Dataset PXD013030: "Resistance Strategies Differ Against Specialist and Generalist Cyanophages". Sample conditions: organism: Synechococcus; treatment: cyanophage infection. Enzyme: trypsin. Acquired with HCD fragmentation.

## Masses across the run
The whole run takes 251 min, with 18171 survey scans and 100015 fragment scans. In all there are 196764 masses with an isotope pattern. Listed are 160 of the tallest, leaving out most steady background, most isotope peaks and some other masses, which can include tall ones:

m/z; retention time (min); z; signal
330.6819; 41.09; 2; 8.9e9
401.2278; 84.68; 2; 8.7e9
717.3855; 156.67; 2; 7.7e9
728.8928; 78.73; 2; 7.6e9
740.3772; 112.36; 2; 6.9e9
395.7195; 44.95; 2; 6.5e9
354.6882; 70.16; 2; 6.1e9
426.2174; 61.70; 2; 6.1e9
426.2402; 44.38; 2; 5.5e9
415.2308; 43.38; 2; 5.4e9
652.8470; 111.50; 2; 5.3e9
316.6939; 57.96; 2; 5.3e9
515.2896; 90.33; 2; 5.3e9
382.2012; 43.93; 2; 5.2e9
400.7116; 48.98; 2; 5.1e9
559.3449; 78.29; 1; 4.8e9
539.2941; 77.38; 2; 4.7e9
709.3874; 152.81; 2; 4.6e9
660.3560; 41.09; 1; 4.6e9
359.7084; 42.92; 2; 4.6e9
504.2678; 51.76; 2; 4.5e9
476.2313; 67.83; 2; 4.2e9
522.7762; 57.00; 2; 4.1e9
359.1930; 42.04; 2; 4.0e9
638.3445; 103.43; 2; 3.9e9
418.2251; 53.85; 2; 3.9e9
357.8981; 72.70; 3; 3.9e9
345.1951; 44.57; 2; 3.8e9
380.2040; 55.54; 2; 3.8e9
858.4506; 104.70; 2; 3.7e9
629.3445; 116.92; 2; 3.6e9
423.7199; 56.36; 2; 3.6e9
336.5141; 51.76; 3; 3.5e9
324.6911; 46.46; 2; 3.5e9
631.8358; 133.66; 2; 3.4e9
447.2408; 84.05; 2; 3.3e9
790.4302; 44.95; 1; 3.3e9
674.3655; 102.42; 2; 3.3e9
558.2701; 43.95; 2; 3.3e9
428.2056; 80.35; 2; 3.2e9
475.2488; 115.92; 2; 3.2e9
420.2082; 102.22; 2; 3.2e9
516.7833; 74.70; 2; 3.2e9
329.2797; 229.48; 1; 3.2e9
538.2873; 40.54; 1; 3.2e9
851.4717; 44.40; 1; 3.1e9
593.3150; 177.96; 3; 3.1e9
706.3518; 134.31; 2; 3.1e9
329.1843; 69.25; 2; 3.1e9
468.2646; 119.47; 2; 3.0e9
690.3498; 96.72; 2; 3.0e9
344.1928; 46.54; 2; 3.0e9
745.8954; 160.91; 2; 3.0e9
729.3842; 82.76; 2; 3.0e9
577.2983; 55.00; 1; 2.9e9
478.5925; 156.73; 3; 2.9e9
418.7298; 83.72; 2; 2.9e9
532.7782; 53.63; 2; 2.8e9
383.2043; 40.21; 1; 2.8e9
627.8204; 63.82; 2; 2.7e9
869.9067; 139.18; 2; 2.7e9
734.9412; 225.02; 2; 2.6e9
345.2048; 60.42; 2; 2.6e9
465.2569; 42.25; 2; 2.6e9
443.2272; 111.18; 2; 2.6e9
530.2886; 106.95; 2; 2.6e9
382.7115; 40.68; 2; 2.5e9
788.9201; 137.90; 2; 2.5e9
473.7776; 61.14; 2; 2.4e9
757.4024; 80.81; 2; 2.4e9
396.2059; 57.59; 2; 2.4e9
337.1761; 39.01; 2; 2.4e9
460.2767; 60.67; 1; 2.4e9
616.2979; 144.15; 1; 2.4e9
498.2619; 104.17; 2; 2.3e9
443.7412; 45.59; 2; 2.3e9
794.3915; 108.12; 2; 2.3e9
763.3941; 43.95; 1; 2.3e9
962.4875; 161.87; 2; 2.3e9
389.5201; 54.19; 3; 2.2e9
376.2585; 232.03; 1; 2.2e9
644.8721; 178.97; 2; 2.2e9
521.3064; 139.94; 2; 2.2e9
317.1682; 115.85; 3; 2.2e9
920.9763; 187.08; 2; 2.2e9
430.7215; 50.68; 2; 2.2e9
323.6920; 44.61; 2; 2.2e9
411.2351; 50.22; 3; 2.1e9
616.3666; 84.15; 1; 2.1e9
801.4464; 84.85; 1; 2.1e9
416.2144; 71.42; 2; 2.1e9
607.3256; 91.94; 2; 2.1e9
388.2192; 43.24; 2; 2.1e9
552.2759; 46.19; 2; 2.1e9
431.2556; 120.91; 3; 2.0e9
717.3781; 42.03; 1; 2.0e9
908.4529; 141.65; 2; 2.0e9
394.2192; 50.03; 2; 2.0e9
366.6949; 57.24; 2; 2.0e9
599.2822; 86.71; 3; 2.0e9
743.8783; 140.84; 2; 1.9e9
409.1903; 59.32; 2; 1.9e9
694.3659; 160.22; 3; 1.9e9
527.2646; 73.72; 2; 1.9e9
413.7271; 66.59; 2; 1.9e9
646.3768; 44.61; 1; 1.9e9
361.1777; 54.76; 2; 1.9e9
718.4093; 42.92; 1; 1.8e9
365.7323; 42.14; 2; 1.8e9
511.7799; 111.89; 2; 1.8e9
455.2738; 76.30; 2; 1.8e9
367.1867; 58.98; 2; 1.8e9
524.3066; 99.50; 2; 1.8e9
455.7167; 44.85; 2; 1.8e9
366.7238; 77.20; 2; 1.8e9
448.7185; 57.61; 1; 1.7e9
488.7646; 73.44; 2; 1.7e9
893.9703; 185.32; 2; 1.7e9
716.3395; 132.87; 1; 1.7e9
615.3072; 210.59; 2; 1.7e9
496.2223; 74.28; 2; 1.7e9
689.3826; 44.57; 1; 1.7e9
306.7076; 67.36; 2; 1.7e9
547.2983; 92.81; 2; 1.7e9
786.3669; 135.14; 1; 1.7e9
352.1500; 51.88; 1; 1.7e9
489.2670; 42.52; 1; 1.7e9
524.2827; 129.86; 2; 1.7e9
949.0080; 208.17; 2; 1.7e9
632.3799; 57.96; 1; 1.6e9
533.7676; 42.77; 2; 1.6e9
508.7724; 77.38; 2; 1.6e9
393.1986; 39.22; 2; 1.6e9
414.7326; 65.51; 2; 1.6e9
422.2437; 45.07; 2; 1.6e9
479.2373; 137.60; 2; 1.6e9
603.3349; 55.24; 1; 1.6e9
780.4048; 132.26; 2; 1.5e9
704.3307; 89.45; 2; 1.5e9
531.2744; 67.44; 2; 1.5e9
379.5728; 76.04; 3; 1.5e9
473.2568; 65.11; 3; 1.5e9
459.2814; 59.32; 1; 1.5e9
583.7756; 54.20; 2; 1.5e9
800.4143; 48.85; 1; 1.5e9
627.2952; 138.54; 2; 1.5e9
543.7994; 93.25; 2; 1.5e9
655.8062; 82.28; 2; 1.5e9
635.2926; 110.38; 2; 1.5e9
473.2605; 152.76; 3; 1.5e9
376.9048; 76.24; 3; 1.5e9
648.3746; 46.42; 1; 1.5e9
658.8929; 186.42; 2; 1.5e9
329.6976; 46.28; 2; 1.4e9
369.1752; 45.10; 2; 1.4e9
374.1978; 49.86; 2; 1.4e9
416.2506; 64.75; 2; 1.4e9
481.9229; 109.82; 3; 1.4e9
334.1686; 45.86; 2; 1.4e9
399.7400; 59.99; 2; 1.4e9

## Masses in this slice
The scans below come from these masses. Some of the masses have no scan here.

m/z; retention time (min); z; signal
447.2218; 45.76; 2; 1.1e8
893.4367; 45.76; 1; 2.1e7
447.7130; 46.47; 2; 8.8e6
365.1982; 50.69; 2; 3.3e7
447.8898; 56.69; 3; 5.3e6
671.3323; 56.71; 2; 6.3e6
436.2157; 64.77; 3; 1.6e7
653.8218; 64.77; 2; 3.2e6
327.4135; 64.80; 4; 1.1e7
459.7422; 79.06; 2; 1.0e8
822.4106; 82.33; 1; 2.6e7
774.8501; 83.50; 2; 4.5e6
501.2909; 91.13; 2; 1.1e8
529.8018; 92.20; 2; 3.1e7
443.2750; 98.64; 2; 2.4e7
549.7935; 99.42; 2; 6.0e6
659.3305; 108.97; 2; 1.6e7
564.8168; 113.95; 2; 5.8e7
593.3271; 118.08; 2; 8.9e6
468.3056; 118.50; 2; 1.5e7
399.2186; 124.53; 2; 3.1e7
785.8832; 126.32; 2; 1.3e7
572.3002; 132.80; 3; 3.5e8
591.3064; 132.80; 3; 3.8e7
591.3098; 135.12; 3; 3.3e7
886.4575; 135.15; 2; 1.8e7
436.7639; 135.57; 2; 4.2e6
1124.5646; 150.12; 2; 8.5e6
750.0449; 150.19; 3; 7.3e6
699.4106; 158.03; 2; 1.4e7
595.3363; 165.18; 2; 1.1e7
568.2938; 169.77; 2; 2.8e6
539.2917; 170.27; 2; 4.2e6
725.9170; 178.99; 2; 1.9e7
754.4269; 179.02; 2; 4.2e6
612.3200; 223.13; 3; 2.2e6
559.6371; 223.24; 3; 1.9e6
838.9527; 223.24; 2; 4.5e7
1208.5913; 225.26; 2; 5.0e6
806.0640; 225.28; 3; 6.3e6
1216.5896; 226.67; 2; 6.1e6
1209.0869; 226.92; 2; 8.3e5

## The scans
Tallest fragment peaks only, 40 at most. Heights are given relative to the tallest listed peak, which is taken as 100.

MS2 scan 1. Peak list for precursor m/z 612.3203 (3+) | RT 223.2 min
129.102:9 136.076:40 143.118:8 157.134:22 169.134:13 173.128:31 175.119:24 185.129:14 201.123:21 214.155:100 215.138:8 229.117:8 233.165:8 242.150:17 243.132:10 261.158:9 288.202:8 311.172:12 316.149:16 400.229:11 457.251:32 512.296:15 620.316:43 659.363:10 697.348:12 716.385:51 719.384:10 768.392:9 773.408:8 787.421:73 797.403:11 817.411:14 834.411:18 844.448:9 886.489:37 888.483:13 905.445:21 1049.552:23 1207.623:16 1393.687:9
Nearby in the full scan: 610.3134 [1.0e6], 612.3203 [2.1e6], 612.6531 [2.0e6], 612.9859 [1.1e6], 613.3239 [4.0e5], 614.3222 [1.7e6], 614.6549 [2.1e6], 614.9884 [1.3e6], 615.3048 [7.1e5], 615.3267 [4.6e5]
Suggested sequence: LEAIDQFLADVYGPQR (0.90)
Peak labels: 136.076 [imm(Y)], 175.119 [y_1], 215.138 [a_2], 243.132 [b_2], 400.229 [y_3], 457.251 [y_4], 620.316 [y_5], 719.384 [y_6], 817.411 [b_7], 834.411 [y_7], 905.445 [y_8]

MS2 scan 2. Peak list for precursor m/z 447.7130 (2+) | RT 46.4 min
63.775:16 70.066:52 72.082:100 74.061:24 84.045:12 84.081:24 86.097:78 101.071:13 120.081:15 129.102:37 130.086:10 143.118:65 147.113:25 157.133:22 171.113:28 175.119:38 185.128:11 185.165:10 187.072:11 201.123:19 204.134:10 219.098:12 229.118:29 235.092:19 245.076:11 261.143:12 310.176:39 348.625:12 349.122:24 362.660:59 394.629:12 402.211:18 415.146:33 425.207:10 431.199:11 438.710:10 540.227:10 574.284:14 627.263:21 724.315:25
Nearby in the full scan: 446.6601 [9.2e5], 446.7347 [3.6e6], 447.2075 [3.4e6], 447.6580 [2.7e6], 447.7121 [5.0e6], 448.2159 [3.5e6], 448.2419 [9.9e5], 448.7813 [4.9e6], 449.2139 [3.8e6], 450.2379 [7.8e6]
Suggested sequence: VAPSN[Deamidated]DYK (0.98)
Peak labels: 70.066 [imm(P)], 72.082 [imm(V)], 84.081 [imm(K-NH3)], 129.102 [y_1-H2O], 130.086 [y_1-NH3], 143.118 [a_2], 147.113 [y_1], 171.113 [b_2], 310.176 [y_2], 362.660 [y_6(2+)], 415.146 [int. PSN[Deamidated]D], 425.207 [y_3], 438.710 [prec-H2O(2+)], 540.227 [y_4], 627.263 [y_5], 724.315 [y_6]

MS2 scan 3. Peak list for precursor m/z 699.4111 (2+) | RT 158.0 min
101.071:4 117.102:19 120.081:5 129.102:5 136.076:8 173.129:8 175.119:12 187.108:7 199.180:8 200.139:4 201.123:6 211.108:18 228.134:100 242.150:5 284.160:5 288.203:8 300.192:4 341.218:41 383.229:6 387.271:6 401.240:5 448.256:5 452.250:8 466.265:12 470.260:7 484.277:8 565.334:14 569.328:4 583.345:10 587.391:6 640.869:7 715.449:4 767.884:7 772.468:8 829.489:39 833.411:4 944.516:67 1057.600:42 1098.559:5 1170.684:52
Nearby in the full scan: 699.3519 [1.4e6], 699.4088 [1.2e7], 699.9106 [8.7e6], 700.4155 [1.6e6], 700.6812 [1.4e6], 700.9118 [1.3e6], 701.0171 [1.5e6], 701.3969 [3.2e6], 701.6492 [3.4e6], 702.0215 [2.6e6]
Suggested sequence: VQLLDGGQSLVLR (0.99)
Peak labels: 101.071 [imm(Q)], 173.129 [int. SL-CO], 175.119 [y_1], 200.139 [a_2], 201.123 [int. SL], 211.108 [b_2-NH3], 228.134 [b_2], 242.150 [int. QL], 288.203 [y_2], 300.192 [int. SLV], 341.218 [b_3], 387.271 [y_3], 470.260 [int. QLLD], 569.328 [b_5], 587.391 [y_5], 640.869 [y_12-H2O(2+)], 715.449 [y_6], 772.468 [y_7], 829.489 [y_8], 944.516 [y_9], 1057.600 [y_10], 1170.684 [y_11]

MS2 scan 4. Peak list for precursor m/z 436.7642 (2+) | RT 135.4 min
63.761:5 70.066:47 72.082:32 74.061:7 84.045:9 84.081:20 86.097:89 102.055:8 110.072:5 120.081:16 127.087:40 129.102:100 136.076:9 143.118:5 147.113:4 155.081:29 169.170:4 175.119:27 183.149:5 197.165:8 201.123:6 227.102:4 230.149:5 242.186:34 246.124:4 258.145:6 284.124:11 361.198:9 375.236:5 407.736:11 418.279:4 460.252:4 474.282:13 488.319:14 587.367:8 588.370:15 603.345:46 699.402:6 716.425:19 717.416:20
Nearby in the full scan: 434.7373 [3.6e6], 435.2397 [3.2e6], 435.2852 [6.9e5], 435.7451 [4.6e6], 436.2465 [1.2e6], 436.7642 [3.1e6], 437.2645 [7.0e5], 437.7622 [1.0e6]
Suggested sequence: [Carbamidomethyl]-VLDLLSR (0.85)
Peak labels: 72.082 [imm(V)], 86.097 [imm(L/I)], 129.102 [a_1], 175.119 [y_1], 201.123 [int. LS], 242.186 [a_2], 375.236 [y_3], 488.319 [y_4], 603.345 [y_5], 699.402 [y_6-NH3], 716.425 [y_6]

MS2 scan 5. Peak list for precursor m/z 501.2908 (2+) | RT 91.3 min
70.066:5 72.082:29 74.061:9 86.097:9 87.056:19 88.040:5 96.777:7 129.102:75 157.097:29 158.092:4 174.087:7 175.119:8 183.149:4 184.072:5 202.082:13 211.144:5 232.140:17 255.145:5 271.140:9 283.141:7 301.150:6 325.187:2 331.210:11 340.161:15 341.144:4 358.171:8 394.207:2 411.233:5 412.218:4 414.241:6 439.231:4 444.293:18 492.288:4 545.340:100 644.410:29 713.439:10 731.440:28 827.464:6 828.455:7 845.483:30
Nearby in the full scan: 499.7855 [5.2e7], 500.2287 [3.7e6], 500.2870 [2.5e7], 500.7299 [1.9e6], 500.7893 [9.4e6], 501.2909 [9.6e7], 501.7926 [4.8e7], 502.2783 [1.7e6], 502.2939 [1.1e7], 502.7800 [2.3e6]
Suggested sequence: GVNSVTLVGR (0.99)
Peak labels: 72.082 [imm(V)], 74.061 [imm(T)], 86.097 [imm(L/I)], 87.056 [imm(N)], 129.102 [a_2], 157.097 [b_2], 158.092 [y_1-NH3], 174.087 [int. NS-CO], 175.119 [y_1], 184.072 [int. NS-H2O], 202.082 [int. NS], 232.140 [y_2], 271.140 [b_3], 283.141 [int. VNS-H2O], 301.150 [int. VNS], 331.210 [y_3], 340.161 [b_4-H2O], 341.144 [b_4-NH3], 358.171 [b_4], 414.241 [y_8-H2O(2+)], 439.231 [b_5-H2O], 444.293 [y_4], 492.288 [prec-H2O(2+)], 545.340 [y_5], 644.410 [y_6], 731.440 [y_7], 827.464 [b_9], 828.455 [y_8-NH3], 845.483 [y_8]

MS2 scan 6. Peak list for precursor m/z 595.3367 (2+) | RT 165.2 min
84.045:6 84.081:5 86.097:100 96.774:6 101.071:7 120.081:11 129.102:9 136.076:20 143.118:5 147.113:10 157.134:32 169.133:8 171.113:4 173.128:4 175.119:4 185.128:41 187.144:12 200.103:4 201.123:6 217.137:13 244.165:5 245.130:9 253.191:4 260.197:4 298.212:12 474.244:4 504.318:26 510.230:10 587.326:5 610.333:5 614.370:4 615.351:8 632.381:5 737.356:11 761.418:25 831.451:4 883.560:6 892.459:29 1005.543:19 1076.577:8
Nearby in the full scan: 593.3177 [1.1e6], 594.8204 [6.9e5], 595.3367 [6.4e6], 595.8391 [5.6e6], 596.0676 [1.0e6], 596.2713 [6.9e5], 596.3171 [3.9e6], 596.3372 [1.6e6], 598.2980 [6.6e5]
Suggested sequence: LALMEQPFIK (0.99)
Peak labels: 84.045 [imm(E-H2O)], 84.081 [imm(K-NH3)], 86.097 [imm(L/I)], 101.071 [imm(Q)], 120.081 [imm(F)], 129.102 [y_1-H2O], 147.113 [y_1], 157.134 [a_2], 185.128 [b_2], 217.137 [int. LM-CO], 245.130 [int. LM], 260.197 [y_2], 298.212 [b_3], 504.318 [y_4], 615.351 [y_5-NH3], 632.381 [y_5], 761.418 [y_6], 892.459 [y_7], 1005.543 [y_8], 1076.577 [y_9]

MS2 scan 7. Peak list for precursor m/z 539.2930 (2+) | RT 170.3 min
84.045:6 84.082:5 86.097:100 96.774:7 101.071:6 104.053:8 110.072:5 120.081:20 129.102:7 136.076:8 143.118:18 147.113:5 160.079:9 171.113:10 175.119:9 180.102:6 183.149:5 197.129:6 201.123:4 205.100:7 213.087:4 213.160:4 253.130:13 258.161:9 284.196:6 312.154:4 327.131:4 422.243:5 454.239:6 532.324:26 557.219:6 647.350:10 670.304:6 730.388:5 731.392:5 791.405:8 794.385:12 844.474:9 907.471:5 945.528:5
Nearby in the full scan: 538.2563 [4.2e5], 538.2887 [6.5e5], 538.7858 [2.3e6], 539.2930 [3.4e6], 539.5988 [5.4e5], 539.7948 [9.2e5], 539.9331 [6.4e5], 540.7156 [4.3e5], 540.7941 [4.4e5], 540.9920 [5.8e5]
Suggested sequence: GLLM[Oxidation]DPLFR (0.99)
Peak labels: 86.097 [imm(L/I)], 104.053 [imm(M)], 120.081 [imm(F)], 143.118 [a_2], 171.113 [b_2], 175.119 [y_1], 213.087 [int. DP], 284.196 [b_3], 454.239 [y_7(2+)], 532.324 [y_4], 647.350 [y_5], 730.388 [y_6-CH4SO], 794.385 [y_6], 907.471 [y_7]

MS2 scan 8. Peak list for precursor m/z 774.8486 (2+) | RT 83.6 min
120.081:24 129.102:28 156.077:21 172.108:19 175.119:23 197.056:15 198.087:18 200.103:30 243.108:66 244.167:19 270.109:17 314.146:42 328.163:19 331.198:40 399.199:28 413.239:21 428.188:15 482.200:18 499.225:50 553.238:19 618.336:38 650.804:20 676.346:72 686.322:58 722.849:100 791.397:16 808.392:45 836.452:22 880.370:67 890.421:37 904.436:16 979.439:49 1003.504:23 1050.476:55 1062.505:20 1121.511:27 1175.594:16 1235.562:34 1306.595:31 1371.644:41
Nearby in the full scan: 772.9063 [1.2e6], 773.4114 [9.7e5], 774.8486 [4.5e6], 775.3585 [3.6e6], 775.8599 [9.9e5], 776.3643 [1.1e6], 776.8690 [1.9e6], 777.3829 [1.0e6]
Suggested sequence: [Carbamidomethyl]-ANANAAVSSMEDPSK (0.55)
Peak labels: 129.102 [y_1-H2O], 243.108 [b_2], 314.146 [b_3], 328.163 [int. ANAA], 331.198 [y_3], 428.188 [b_4], 482.200 [b_5-NH3], 499.225 [b_5], 553.238 [b_6-NH3], 880.370 [y_8], 979.439 [y_9], 1050.476 [y_10], 1121.511 [y_11], 1235.562 [y_12], 1306.595 [y_13]

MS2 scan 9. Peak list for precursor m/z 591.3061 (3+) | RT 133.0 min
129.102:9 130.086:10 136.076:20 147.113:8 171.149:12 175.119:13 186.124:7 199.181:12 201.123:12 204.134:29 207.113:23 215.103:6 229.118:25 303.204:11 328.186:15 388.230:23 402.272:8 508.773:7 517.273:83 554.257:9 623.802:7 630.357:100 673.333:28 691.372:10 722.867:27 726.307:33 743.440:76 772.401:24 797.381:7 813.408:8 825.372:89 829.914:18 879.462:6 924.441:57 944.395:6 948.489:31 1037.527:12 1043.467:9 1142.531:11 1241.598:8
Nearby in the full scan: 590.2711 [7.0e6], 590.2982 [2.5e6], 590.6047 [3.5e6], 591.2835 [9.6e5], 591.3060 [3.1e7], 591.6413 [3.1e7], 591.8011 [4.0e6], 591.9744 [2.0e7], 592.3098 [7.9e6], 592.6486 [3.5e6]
Suggested sequence: unknown

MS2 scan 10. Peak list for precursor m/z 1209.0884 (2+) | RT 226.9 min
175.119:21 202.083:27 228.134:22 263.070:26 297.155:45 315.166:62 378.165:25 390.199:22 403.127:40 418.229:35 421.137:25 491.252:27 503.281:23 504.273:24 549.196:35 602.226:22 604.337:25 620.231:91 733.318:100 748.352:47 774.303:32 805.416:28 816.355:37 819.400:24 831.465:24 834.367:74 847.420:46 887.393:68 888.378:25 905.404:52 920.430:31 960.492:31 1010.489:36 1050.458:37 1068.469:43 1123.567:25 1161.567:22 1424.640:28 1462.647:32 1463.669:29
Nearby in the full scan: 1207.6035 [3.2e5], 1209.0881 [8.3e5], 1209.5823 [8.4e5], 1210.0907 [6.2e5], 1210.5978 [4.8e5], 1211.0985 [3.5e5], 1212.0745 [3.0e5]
Suggested sequence: DM[Oxidation]SAQALTAYNQLLDYVINSLG selected as M+1 (0.65) or DM[Oxidation]SAQALTAYN[Deamidated]QLLDYVINSLG (0.20) or DM[Oxidation]SAQALTAYNQ[Deamidated]LLDYVINSLG (0.05)
Peak labels under the best match: 202.083 [int. NS], 228.134 [int. IN], 263.070 [b_2], 297.155 [int. INS-H2O], 315.166 [int. INS], 378.165 [int. DYV], 390.199 [y_4], 403.127 [b_4-H2O], 421.137 [b_4], 491.252 [int. LDYV], 503.281 [y_5], 549.196 [b_5], 602.226 [b_6-H2O], 620.231 [b_6], 733.318 [b_7], 816.355 [b_8-H2O], 834.367 [b_8], 887.393 [b_9-H2O], 888.378 [b_9-NH3], 905.404 [b_9], 1050.458 [b_10-H2O], 1068.469 [b_10]

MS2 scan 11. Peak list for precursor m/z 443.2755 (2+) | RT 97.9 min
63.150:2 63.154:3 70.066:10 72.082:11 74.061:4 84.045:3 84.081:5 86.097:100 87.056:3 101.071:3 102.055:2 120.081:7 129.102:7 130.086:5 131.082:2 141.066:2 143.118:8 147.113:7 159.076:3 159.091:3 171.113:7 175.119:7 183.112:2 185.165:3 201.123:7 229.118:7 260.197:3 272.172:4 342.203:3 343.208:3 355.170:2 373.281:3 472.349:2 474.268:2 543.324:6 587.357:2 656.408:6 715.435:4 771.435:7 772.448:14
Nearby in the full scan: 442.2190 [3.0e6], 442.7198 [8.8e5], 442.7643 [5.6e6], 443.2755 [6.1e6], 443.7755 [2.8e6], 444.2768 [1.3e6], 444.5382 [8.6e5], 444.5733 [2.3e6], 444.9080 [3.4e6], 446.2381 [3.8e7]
Suggested sequence: LGNEVLLK (0.99)
Peak labels: 72.082 [imm(V)], 84.045 [imm(E-H2O)], 84.081 [imm(K-NH3)], 86.097 [imm(L/I)], 87.056 [imm(N)], 102.055 [imm(E)], 129.102 [y_1-H2O], 130.086 [y_1-NH3], 143.118 [a_2], 147.113 [y_1], 171.113 [b_2], 201.123 [int. EV-CO], 229.118 [int. EV], 260.197 [y_2], 342.203 [int. EVL], 373.281 [y_3], 472.349 [y_4], 715.435 [y_6], 772.448 [y_7]

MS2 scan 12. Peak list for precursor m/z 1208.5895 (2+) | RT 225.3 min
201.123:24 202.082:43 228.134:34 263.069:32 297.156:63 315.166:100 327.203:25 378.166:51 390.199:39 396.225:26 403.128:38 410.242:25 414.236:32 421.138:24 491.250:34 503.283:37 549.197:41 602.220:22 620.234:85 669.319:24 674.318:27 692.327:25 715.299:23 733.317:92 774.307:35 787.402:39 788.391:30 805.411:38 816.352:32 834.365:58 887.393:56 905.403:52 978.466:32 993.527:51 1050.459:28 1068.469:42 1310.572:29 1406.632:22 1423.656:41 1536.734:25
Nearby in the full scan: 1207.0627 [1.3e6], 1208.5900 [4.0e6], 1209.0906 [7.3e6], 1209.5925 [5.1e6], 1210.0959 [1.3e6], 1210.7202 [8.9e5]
Suggested sequence: DM[Oxidation]SAQALTAYNQLLDYVINSLG (0.99)
Peak labels: 201.123 [int. SL], 202.082 [int. NS], 228.134 [int. IN], 263.069 [b_2], 297.156 [int. INS-H2O], 315.166 [int. INS], 327.203 [int. VIN], 378.166 [int. DYV], 390.199 [y_4], 403.128 [b_4-H2O], 414.236 [int. QALT], 421.138 [b_4], 491.250 [int. LDYV], 503.283 [y_5], 549.197 [b_5], 602.220 [b_6-H2O], 620.234 [b_6], 669.319 [b_7-CH4SO], 733.317 [b_7], 816.352 [b_8-H2O], 834.365 [b_8], 887.393 [b_9-H2O], 905.403 [b_9], 993.527 [y_9], 1050.459 [b_10-H2O], 1068.469 [b_10], 1310.572 [b_12], 1406.632 [b_13-NH3], 1423.656 [b_13], 1536.734 [b_14]

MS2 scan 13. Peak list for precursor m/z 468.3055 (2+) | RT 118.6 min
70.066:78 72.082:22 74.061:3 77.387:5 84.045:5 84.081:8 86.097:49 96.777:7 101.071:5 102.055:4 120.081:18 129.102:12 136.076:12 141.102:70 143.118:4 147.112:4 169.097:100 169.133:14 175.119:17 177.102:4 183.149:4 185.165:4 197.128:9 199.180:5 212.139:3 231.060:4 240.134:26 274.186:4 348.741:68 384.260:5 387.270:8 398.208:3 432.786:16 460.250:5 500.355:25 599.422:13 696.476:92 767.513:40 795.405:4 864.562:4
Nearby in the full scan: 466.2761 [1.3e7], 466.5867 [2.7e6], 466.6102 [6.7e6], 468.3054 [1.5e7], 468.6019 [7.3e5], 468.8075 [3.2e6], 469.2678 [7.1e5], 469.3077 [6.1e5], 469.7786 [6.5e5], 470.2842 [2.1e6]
Suggested sequence: APAPVLLVR (0.99)
Peak labels: 70.066 [imm(P)], 72.082 [imm(V)], 86.097 [imm(L/I)], 141.102 [a_2], 169.097 [b_2], 169.133 [int. PV-CO], 175.119 [y_1], 197.128 [int. PV], 212.139 [a_3], 240.134 [b_3], 274.186 [y_2], 348.741 [y_6(2+)], 384.260 [y_7(2+)], 387.270 [y_3], 432.786 [y_8(2+)], 500.355 [y_4], 599.422 [y_5], 696.476 [y_6], 767.513 [y_7], 864.562 [y_8]

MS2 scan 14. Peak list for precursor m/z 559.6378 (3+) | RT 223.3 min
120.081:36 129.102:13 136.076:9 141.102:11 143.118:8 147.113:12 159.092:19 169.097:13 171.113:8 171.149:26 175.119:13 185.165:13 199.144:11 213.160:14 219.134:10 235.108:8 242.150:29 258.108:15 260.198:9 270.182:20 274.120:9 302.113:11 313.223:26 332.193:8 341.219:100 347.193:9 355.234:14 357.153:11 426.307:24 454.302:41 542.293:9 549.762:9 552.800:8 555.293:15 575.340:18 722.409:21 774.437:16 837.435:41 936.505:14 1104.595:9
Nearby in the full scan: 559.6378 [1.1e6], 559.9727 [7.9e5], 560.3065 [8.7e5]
Suggested sequence: VVWSTPAVDFSDLLK (0.90)
Peak labels: 120.081 [imm(F)], 129.102 [y_1-H2O], 147.113 [y_1], 159.092 [imm(W)], 171.149 [a_2], 199.144 [b_2], 260.198 [y_2], 552.800 [y_10(2+)], 555.293 [b_5-H2O], 575.340 [y_5], 722.409 [y_6], 837.435 [y_7], 936.505 [y_8], 1104.595 [y_10]

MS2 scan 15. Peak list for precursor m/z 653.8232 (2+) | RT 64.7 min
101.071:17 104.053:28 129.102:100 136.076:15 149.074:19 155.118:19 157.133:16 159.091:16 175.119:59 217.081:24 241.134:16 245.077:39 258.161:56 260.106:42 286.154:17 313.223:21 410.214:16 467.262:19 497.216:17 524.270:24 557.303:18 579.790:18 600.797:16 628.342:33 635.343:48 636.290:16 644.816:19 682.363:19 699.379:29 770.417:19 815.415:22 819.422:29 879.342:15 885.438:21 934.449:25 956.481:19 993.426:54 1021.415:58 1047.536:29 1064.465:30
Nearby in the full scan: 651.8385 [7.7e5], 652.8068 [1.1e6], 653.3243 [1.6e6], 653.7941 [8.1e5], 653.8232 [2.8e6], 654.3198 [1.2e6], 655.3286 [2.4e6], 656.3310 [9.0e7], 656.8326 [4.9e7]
Suggested sequence: MQLDHEQLHR (0.99)
Peak labels: 101.071 [imm(Q)], 104.053 [imm(M)], 175.119 [y_1], 260.106 [b_2], 410.214 [y_6(2+)], 524.270 [y_8(2+)], 579.790 [y_9-NH3(2+)], 644.816 [prec-H2O(2+)], 682.363 [y_5], 819.422 [y_6], 934.449 [y_7], 1047.536 [y_8]

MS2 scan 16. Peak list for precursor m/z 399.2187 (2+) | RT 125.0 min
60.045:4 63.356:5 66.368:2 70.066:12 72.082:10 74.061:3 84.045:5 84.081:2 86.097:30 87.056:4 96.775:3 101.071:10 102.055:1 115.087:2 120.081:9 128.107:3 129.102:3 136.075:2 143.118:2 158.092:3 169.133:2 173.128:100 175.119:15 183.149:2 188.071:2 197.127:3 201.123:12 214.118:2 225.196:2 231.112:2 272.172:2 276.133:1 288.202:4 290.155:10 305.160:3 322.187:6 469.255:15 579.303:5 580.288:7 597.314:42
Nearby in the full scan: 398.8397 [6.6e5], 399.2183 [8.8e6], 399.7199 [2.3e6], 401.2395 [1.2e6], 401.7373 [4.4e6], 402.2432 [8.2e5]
Suggested sequence: TGGLFFR (0.40)
Peak labels: 74.061 [a_1], 86.097 [imm(L/I)], 120.081 [imm(F)], 158.092 [y_1-NH3], 175.119 [y_1], 305.160 [y_2-NH3], 322.187 [y_2], 469.255 [y_3]

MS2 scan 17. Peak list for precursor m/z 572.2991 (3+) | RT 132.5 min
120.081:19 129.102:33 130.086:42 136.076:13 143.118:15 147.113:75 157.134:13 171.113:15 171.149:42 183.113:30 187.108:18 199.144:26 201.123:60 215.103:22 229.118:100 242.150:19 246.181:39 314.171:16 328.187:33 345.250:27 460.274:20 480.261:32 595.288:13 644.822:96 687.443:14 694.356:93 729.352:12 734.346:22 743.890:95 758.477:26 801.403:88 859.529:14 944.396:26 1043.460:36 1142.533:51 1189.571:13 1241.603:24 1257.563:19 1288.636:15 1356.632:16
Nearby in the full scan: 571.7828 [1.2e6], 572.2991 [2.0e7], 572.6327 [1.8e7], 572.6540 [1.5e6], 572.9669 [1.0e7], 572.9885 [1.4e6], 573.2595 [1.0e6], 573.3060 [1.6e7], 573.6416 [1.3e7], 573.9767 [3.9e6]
Suggested sequence: IDVVVDDERVDDVVK (0.99)
Peak labels: 129.102 [y_1-H2O], 130.086 [y_1-NH3], 147.113 [y_1], 171.149 [int. VV-CO], 187.108 [int. DV-CO], 199.144 [int. VV], 201.123 [a_2], 215.103 [int. DV], 229.118 [b_2], 246.181 [y_2], 314.171 [int. DVV], 328.187 [b_3], 345.250 [y_3], 460.274 [y_4], 480.261 [y_8(2+)], 595.288 [y_10(2+)], 644.822 [y_11(2+)], 694.356 [y_12(2+)], 743.890 [y_13(2+)], 801.403 [y_14(2+)], 1189.571 [y_10], 1288.636 [y_11]

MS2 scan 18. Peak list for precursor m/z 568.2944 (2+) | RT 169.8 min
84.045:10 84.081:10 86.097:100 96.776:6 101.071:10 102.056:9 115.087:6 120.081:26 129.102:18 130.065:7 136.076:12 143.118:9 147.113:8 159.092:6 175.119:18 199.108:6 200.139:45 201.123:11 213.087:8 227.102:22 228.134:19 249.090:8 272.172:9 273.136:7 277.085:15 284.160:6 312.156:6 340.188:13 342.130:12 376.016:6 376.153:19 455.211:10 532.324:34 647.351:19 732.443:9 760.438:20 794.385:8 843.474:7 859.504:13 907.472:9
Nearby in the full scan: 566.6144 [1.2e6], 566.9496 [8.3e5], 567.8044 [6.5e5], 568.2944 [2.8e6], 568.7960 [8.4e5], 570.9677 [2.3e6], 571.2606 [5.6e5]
Suggested sequence: M[Oxidation]EVLDLFPR (0.99)
Peak labels: 84.045 [imm(E-H2O)], 86.097 [imm(L/I)], 102.056 [imm(E)], 120.081 [imm(F)], 175.119 [y_1], 213.087 [b_2-CH4SO], 249.090 [a_2], 272.172 [y_2], 277.085 [b_2], 312.156 [b_3-CH4SO], 376.153 [b_3], 532.324 [y_4], 647.351 [y_5], 760.438 [y_6], 859.504 [y_7]

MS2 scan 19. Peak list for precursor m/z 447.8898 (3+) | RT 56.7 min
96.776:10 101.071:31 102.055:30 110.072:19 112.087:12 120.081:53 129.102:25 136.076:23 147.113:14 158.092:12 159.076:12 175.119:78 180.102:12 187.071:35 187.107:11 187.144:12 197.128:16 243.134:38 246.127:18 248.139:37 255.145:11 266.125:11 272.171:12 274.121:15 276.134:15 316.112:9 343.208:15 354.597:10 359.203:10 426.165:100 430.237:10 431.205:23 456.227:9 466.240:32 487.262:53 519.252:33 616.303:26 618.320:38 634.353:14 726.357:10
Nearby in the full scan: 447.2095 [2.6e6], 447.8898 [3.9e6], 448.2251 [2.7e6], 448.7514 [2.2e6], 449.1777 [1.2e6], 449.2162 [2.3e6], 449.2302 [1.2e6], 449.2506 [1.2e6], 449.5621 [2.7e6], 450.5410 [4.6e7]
Suggested sequence: HQVTPYEGASPR (0.99)
Peak labels: 101.071 [imm(Q)], 102.055 [imm(E)], 110.072 [imm(H)], 112.087 [imm(R-NH3)], 136.076 [imm(Y)], 158.092 [y_1-NH3], 175.119 [y_1], 255.145 [y_2-NH3], 266.125 [b_2], 272.171 [y_2], 359.203 [y_3], 430.237 [y_4], 466.240 [b_4], 487.262 [y_5], 616.303 [y_6], 726.357 [b_6]

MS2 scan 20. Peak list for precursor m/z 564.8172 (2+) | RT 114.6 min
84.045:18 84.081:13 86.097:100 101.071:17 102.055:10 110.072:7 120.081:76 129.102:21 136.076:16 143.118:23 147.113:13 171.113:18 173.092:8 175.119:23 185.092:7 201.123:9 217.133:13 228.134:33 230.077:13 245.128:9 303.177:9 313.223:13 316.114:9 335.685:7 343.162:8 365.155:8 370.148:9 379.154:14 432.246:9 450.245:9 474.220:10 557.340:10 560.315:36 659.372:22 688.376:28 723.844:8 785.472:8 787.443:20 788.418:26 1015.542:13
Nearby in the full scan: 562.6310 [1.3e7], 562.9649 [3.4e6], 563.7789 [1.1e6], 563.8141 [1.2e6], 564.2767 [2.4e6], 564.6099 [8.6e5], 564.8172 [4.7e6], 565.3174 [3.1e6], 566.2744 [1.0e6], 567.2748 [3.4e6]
Suggested sequence: LGGLEGAVGEVK (0.99)
Peak labels: 84.045 [imm(E-H2O)], 84.081 [imm(K-NH3)], 86.097 [imm(L/I)], 102.055 [imm(E)], 129.102 [y_1-H2O], 143.118 [a_2], 147.113 [y_1], 171.113 [b_2], 228.134 [b_3], 432.246 [y_4], 659.372 [y_7], 788.418 [y_8], 1015.542 [y_11]

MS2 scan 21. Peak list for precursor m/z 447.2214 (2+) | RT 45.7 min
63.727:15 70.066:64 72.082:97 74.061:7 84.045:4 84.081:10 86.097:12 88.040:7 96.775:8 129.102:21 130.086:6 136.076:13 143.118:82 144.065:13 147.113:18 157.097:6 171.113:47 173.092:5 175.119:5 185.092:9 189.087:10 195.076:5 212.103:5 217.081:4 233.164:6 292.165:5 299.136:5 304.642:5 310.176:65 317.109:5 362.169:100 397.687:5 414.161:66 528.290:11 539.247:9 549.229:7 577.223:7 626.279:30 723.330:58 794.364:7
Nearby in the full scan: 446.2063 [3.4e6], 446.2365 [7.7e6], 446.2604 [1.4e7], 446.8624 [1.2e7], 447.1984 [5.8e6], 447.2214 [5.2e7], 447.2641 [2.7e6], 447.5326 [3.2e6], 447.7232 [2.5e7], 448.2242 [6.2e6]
Against scan 2, the neutral mass is about 0.98 Da lighter. The peaks in common include scan 2's b_2, y_1 and y_2. Shifted by that mass, divided by the ion's charge: that scan's y_4 to 539.247, y_5 to 626.279, y_6 to 723.330, y_6(2+) to 362.169.
Suggested sequence: VAPSNDYK (0.99)
Peak labels: 70.066 [imm(P)], 72.082 [imm(V)], 84.081 [imm(K-NH3)], 88.040 [imm(D)], 129.102 [y_1-H2O], 130.086 [y_1-NH3], 136.076 [imm(Y)], 143.118 [a_2], 147.113 [y_1], 157.097 [int. PS-CO], 171.113 [b_2], 185.092 [int. PS], 292.165 [y_2-H2O], 299.136 [int. PSN], 310.176 [y_2], 317.109 [int. SND], 362.169 [y_6(2+)], 397.687 [y_7(2+)], 414.161 [int. PSND], 539.247 [y_4], 577.223 [int. PSNDY], 626.279 [y_5], 723.330 [y_6], 794.364 [y_7]

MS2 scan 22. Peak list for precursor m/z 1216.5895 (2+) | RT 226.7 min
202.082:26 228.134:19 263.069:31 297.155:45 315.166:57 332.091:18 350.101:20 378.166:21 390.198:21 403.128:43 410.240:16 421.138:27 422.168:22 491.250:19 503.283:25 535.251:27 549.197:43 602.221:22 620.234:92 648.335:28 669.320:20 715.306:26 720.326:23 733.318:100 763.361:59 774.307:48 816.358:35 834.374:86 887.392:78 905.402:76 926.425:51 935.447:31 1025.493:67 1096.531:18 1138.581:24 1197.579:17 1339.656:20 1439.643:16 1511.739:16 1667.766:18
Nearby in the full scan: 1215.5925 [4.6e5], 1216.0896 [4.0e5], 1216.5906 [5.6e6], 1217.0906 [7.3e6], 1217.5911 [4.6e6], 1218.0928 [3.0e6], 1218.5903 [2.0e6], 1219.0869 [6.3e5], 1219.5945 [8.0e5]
Suggested sequence: DM[Dioxidation]SAQALTAYNQLLDYVINSLG (0.30)
Peak labels: 390.198 [y_4], 503.283 [y_5], 1439.643 [b_13], 1667.766 [b_15]

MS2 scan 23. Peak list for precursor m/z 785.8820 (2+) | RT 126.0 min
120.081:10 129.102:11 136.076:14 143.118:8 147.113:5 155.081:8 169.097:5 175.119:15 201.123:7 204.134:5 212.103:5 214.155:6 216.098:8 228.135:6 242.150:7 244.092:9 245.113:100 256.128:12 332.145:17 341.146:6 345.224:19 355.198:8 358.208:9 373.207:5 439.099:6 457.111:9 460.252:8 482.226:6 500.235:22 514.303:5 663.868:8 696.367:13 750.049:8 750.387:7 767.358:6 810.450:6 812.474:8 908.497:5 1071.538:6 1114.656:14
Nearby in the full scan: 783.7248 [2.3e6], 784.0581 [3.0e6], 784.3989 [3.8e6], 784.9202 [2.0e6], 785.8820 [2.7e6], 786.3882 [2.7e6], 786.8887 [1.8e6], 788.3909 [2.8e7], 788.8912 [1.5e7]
Suggested sequence: ATTVVDGLEGQPASPE (0.90)
Peak labels: 155.081 [b_2-H2O], 169.097 [int. PA], 201.123 [int. TV], 245.113 [y_2], 256.128 [b_3-H2O], 332.145 [y_3], 355.198 [b_4-H2O], 373.207 [b_4], 482.226 [y_5-H2O], 500.235 [y_5], 1071.538 [b_11]

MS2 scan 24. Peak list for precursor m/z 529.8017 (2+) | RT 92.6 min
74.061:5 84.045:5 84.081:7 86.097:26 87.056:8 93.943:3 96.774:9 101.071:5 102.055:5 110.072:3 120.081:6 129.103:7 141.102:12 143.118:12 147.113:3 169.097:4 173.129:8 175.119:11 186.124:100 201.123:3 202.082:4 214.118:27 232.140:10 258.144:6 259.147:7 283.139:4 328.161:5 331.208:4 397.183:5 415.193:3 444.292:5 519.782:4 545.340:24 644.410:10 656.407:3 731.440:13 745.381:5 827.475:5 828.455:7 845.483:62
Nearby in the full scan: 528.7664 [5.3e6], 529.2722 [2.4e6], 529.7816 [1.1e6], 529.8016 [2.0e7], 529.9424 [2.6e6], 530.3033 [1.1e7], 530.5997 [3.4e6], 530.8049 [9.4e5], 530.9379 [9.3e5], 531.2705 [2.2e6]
Relative to scan 5, this peptide measures about 57.02 Da heavier. Shared peaks include that scan's y_1, y_2, y_3, y_4, y_5, y_6, y_7 and y_8. Shifted by that mass: that scan's b_2 to 214.118, b_3 to 328.161, b_4 to 415.193.
Suggested sequence: [Carbamidomethyl]-GVNSVTLVGR (0.65)
Peak labels: 74.061 [imm(T)], 86.097 [imm(L/I)], 87.056 [a_1], 173.129 [int. VT-CO], 175.119 [y_1], 186.124 [a_2], 201.123 [int. VT], 202.082 [int. NS], 214.118 [b_2], 232.140 [y_2], 328.161 [b_3], 331.208 [y_3], 397.183 [b_4-H2O], 415.193 [b_4], 444.292 [y_4], 545.340 [y_5], 644.410 [y_6], 731.440 [y_7], 828.455 [y_8-NH3], 845.483 [y_8]

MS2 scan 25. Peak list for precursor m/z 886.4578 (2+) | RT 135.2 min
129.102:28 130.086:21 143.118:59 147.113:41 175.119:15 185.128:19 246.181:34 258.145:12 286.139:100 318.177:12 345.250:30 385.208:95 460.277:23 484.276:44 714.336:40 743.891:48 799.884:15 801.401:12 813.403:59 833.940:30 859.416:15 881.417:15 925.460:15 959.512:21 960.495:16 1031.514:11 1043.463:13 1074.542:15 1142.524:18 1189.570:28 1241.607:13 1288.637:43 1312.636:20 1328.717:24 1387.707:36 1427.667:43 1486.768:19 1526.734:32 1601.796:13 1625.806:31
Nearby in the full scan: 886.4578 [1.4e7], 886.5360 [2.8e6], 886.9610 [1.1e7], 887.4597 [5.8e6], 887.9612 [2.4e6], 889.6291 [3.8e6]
Relative to scan 17, the neutral mass is about 57.03 Da heavier. Recurring here: scan 17's y_1, y_2, y_3, y_4, y_10, y_11, y_13(2+) and y_14(2+). Shifted by that mass: scan 17's b_2 to 286.139, b_3 to 385.208.
Suggested sequence: [Carbamidomethyl]-IDVVVDDERVDDVVK (0.90)
Peak labels: 129.102 [y_1-H2O], 130.086 [y_1-NH3], 143.118 [a_1], 147.113 [y_1], 246.181 [y_2], 258.145 [a_2], 286.139 [b_2], 345.250 [y_3], 385.208 [b_3], 460.277 [y_4], 484.276 [b_4], 714.336 [b_12(2+)], 743.891 [y_13(2+)], 801.401 [y_14(2+)], 813.403 [b_7], 959.512 [y_8], 1074.542 [y_9], 1189.570 [y_10], 1288.637 [y_11], 1312.636 [b_11], 1387.707 [y_12], 1427.667 [b_12], 1486.768 [y_13], 1526.734 [b_13], 1601.796 [y_14], 1625.806 [b_14]

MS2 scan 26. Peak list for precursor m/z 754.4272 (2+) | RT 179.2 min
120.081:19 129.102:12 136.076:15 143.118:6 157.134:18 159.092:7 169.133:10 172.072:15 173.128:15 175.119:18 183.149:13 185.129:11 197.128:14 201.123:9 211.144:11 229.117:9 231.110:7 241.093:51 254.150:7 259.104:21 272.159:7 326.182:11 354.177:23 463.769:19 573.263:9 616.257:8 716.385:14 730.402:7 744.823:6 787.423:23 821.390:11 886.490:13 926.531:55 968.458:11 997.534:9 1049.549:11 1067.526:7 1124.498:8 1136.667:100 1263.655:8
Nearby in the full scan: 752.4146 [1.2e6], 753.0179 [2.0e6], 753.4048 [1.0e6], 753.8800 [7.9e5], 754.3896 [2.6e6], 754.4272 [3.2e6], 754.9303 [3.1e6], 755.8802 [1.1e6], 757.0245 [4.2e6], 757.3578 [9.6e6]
Suggested sequence: [Carbamidomethyl]-GGSLPLPVEVVEVR (0.35)
Peak labels: 169.133 [int. PV-CO], 172.072 [b_2], 173.128 [int. SL-CO], 175.119 [y_1], 183.149 [int. LP-CO], 197.128 [int. PV], 201.123 [int. SL], 211.144 [int. LP], 229.117 [int. VE], 231.110 [a_3], 241.093 [b_3-H2O], 259.104 [b_3], 354.177 [b_4-H2O], 463.769 [y_8(2+)], 926.531 [y_8], 1136.667 [y_10]

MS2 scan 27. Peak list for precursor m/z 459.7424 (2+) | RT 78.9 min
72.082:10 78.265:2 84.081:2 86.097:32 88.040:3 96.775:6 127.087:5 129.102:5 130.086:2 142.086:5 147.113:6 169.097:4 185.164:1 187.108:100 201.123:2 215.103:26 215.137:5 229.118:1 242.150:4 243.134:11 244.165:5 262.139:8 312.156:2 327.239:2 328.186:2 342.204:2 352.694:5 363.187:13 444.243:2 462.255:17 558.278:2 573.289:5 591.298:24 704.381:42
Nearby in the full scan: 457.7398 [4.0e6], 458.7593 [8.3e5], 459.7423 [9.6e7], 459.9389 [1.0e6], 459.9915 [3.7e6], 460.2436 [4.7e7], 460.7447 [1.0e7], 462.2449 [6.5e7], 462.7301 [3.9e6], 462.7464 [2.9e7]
Suggested sequence: DVIEVTDK (0.99)
Peak labels: 72.082 [imm(V)], 84.081 [imm(K-NH3)], 86.097 [imm(L/I)], 88.040 [a_1], 129.102 [y_1-H2O], 130.086 [y_1-NH3], 147.113 [y_1], 187.108 [a_2], 201.123 [int. VT], 215.103 [b_2], 215.137 [int. IE-CO], 229.118 [int. EV], 243.134 [int. IE], 262.139 [y_2], 328.186 [b_3], 342.204 [int. VIE], 352.694 [y_6(2+)], 363.187 [y_3], 444.243 [y_4-H2O], 462.255 [y_4], 573.289 [y_5-H2O], 591.298 [y_5], 704.381 [y_6]

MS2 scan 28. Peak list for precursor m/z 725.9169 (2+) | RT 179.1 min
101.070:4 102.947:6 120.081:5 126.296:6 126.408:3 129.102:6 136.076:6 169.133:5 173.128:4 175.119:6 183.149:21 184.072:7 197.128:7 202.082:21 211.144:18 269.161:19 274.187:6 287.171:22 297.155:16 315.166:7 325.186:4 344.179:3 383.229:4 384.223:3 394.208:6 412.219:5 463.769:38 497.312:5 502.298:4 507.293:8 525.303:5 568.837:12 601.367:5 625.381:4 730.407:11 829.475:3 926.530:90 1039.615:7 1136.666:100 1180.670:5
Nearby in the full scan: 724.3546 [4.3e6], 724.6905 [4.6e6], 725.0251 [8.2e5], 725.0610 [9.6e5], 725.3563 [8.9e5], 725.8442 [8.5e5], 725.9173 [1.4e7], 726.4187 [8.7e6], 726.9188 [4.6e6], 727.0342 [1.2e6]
Suggested sequence: GGSLPLPVEVVEVR (0.99)
Peak labels: 169.133 [int. PV-CO], 175.119 [y_1], 183.149 [int. LP-CO], 184.072 [b_3-H2O], 197.128 [int. PV], 202.082 [b_3], 211.144 [int. LP], 274.187 [y_2], 287.171 [a_4], 297.155 [b_4-H2O], 315.166 [b_4], 384.223 [a_5], 394.208 [b_5-H2O], 412.219 [b_5], 463.769 [y_8(2+)], 497.312 [a_6], 502.298 [y_4], 507.293 [b_6-H2O], 525.303 [b_6], 568.837 [y_10(2+)], 601.367 [y_5], 625.381 [y_11(2+)], 730.407 [y_6], 829.475 [y_7], 926.530 [y_8], 1039.615 [y_9], 1136.666 [y_10]

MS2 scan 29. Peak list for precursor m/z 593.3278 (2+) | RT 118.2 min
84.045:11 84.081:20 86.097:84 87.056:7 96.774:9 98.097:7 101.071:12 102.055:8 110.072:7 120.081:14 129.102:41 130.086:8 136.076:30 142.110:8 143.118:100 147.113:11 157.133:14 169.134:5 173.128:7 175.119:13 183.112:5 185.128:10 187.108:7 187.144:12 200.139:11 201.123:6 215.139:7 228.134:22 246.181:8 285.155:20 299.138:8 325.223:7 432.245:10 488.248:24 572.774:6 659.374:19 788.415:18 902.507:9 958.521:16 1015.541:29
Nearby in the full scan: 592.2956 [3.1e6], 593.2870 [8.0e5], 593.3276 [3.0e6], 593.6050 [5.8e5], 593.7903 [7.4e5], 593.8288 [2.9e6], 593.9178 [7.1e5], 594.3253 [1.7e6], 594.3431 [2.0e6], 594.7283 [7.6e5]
Against scan 20, the neutral mass is about 57.02 Da heavier. The peaks in common include scan 20's y_1, y_4, y_7, y_8 and y_11. Shifted by that mass: that scan's b_2 to 228.134, b_3 to 285.155.
Suggested sequence: [Carbamidomethyl]-LGGLEGAVGEVK (0.85)
Peak labels: 84.045 [imm(E-H2O)], 84.081 [imm(K-NH3)], 86.097 [imm(L/I)], 102.055 [imm(E)], 129.102 [y_1-H2O], 130.086 [y_1-NH3], 143.118 [a_1], 147.113 [y_1], 200.139 [a_2], 228.134 [b_2], 246.181 [y_2], 285.155 [b_3], 432.245 [y_4], 659.374 [y_7], 788.415 [y_8], 958.521 [y_10], 1015.541 [y_11]

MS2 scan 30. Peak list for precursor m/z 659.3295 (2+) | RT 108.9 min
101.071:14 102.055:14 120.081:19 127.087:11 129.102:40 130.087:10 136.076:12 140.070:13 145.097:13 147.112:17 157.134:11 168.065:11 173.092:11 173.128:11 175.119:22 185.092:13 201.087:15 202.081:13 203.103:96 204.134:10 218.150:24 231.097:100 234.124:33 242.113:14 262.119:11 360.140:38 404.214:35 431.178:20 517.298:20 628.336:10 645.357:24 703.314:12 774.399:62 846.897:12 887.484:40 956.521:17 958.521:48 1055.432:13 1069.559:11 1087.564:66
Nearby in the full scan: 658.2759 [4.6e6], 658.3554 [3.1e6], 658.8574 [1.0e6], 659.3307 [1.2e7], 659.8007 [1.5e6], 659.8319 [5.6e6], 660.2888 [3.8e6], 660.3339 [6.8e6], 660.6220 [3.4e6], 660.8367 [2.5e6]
Suggested sequence: TEEALEQLGEAK (0.99)
Peak labels: 101.071 [imm(Q)], 102.055 [imm(E)], 129.102 [y_1-H2O], 130.087 [y_1-NH3], 147.112 [y_1], 173.092 [int. EA-CO], 201.087 [int. EA], 203.103 [a_2], 218.150 [y_2], 231.097 [b_2], 360.140 [b_3], 404.214 [y_4], 431.178 [b_4], 517.298 [y_5], 628.336 [y_6-NH3], 645.357 [y_6], 774.399 [y_7], 887.484 [y_8], 958.521 [y_9], 1069.559 [y_10-H2O], 1087.564 [y_10]

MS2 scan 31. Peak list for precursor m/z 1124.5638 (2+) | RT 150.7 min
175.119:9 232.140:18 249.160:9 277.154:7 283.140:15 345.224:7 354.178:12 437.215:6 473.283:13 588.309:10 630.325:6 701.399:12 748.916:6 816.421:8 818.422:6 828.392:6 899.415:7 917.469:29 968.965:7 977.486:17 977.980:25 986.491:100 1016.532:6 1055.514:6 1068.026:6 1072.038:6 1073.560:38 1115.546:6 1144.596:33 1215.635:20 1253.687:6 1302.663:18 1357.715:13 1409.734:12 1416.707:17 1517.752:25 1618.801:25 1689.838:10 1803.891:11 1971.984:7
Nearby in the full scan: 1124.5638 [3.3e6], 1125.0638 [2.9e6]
Suggested sequence: LYPANATTNSAAGVTDLDQIGR (0.99)
Peak labels: 175.119 [y_1], 232.140 [y_2], 249.160 [a_2], 277.154 [b_2], 283.140 [int. PAN], 345.224 [y_3], 354.178 [int. PANA], 473.283 [y_4], 588.309 [y_5], 630.325 [b_6], 701.399 [y_6], 816.421 [y_7], 917.469 [y_8], 977.486 [y_20-H2O(2+)], 977.980 [y_20-NH3(2+)], 986.491 [y_20(2+)], 1016.532 [y_9], 1068.026 [y_21(2+)], 1073.560 [y_10], 1144.596 [y_11], 1215.635 [y_12], 1302.663 [y_13], 1416.707 [y_14], 1517.752 [y_15], 1618.801 [y_16], 1689.838 [y_17], 1803.891 [y_18], 1971.984 [y_20]

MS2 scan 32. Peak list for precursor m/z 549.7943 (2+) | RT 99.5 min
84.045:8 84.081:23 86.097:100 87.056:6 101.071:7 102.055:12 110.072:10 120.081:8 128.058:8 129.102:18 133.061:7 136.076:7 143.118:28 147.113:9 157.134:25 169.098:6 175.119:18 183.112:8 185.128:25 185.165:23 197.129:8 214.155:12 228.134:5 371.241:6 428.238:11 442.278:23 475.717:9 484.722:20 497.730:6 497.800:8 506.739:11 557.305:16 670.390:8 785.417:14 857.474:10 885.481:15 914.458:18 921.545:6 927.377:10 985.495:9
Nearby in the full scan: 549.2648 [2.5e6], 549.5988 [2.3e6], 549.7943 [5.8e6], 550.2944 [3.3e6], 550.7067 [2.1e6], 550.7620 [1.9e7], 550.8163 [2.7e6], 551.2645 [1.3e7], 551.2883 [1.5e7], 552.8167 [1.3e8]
Suggested sequence: LAEDLDAPVR (0.99)
Peak labels: 84.045 [imm(E-H2O)], 86.097 [imm(L/I)], 102.055 [imm(E)], 157.134 [a_2], 169.098 [int. AP], 175.119 [y_1], 185.128 [b_2], 197.129 [int. PV], 371.241 [y_3], 442.278 [y_4], 557.305 [y_5], 670.390 [y_6], 785.417 [y_7], 914.458 [y_8], 985.495 [y_9]

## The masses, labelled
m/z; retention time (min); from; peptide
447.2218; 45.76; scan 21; VAPSNDYK
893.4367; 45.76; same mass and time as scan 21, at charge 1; VAPSNDYK
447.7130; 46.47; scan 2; VAPSN[Deamidated]DYK
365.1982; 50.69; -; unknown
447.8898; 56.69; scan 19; HQVTPYEGASPR
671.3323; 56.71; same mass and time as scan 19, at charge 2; HQVTPYEGASPR
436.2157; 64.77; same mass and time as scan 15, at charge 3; MQLDHEQLHR
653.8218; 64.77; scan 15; MQLDHEQLHR
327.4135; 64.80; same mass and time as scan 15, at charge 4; MQLDHEQLHR
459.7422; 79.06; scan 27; DVIEVTDK
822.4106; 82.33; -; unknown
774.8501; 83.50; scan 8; [Carbamidomethyl]-ANANAAVSSMEDPSK (uncertain)
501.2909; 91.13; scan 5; GVNSVTLVGR
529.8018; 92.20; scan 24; [Carbamidomethyl]-GVNSVTLVGR (uncertain)
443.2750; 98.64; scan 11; LGNEVLLK
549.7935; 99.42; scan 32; LAEDLDAPVR
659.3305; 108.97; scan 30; TEEALEQLGEAK
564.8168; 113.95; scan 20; LGGLEGAVGEVK
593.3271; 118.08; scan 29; [Carbamidomethyl]-LGGLEGAVGEVK
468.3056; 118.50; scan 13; APAPVLLVR
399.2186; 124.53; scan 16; TGGLFFR (only a guess)
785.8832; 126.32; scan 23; ATTVVDGLEGQPASPE
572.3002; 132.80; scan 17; IDVVVDDERVDDVVK
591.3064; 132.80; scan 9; unknown
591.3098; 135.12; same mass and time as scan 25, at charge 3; [Carbamidomethyl]-IDVVVDDERVDDVVK
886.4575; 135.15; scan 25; [Carbamidomethyl]-IDVVVDDERVDDVVK
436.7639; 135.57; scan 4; [Carbamidomethyl]-VLDLLSR
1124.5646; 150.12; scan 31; LYPANATTNSAAGVTDLDQIGR
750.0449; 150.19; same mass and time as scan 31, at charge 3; LYPANATTNSAAGVTDLDQIGR
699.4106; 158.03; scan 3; VQLLDGGQSLVLR
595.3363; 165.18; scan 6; LALMEQPFIK
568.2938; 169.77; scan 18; M[Oxidation]EVLDLFPR
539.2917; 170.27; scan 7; GLLM[Oxidation]DPLFR
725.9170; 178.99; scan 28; GGSLPLPVEVVEVR
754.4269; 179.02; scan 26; [Carbamidomethyl]-GGSLPLPVEVVEVR (only a guess)
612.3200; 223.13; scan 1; LEAIDQFLADVYGPQR
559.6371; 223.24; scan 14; VVWSTPAVDFSDLLK
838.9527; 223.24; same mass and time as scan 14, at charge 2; VVWSTPAVDFSDLLK
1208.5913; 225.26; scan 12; DM[Oxidation]SAQALTAYNQLLDYVINSLG
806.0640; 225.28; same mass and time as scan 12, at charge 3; DM[Oxidation]SAQALTAYNQLLDYVINSLG
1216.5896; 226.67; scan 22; DM[Dioxidation]SAQALTAYNQLLDYVINSLG (only a guess)
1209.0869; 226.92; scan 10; DM[Oxidation]SAQALTAYNQLLDYVINSLG selected as M+1 (modification uncertain)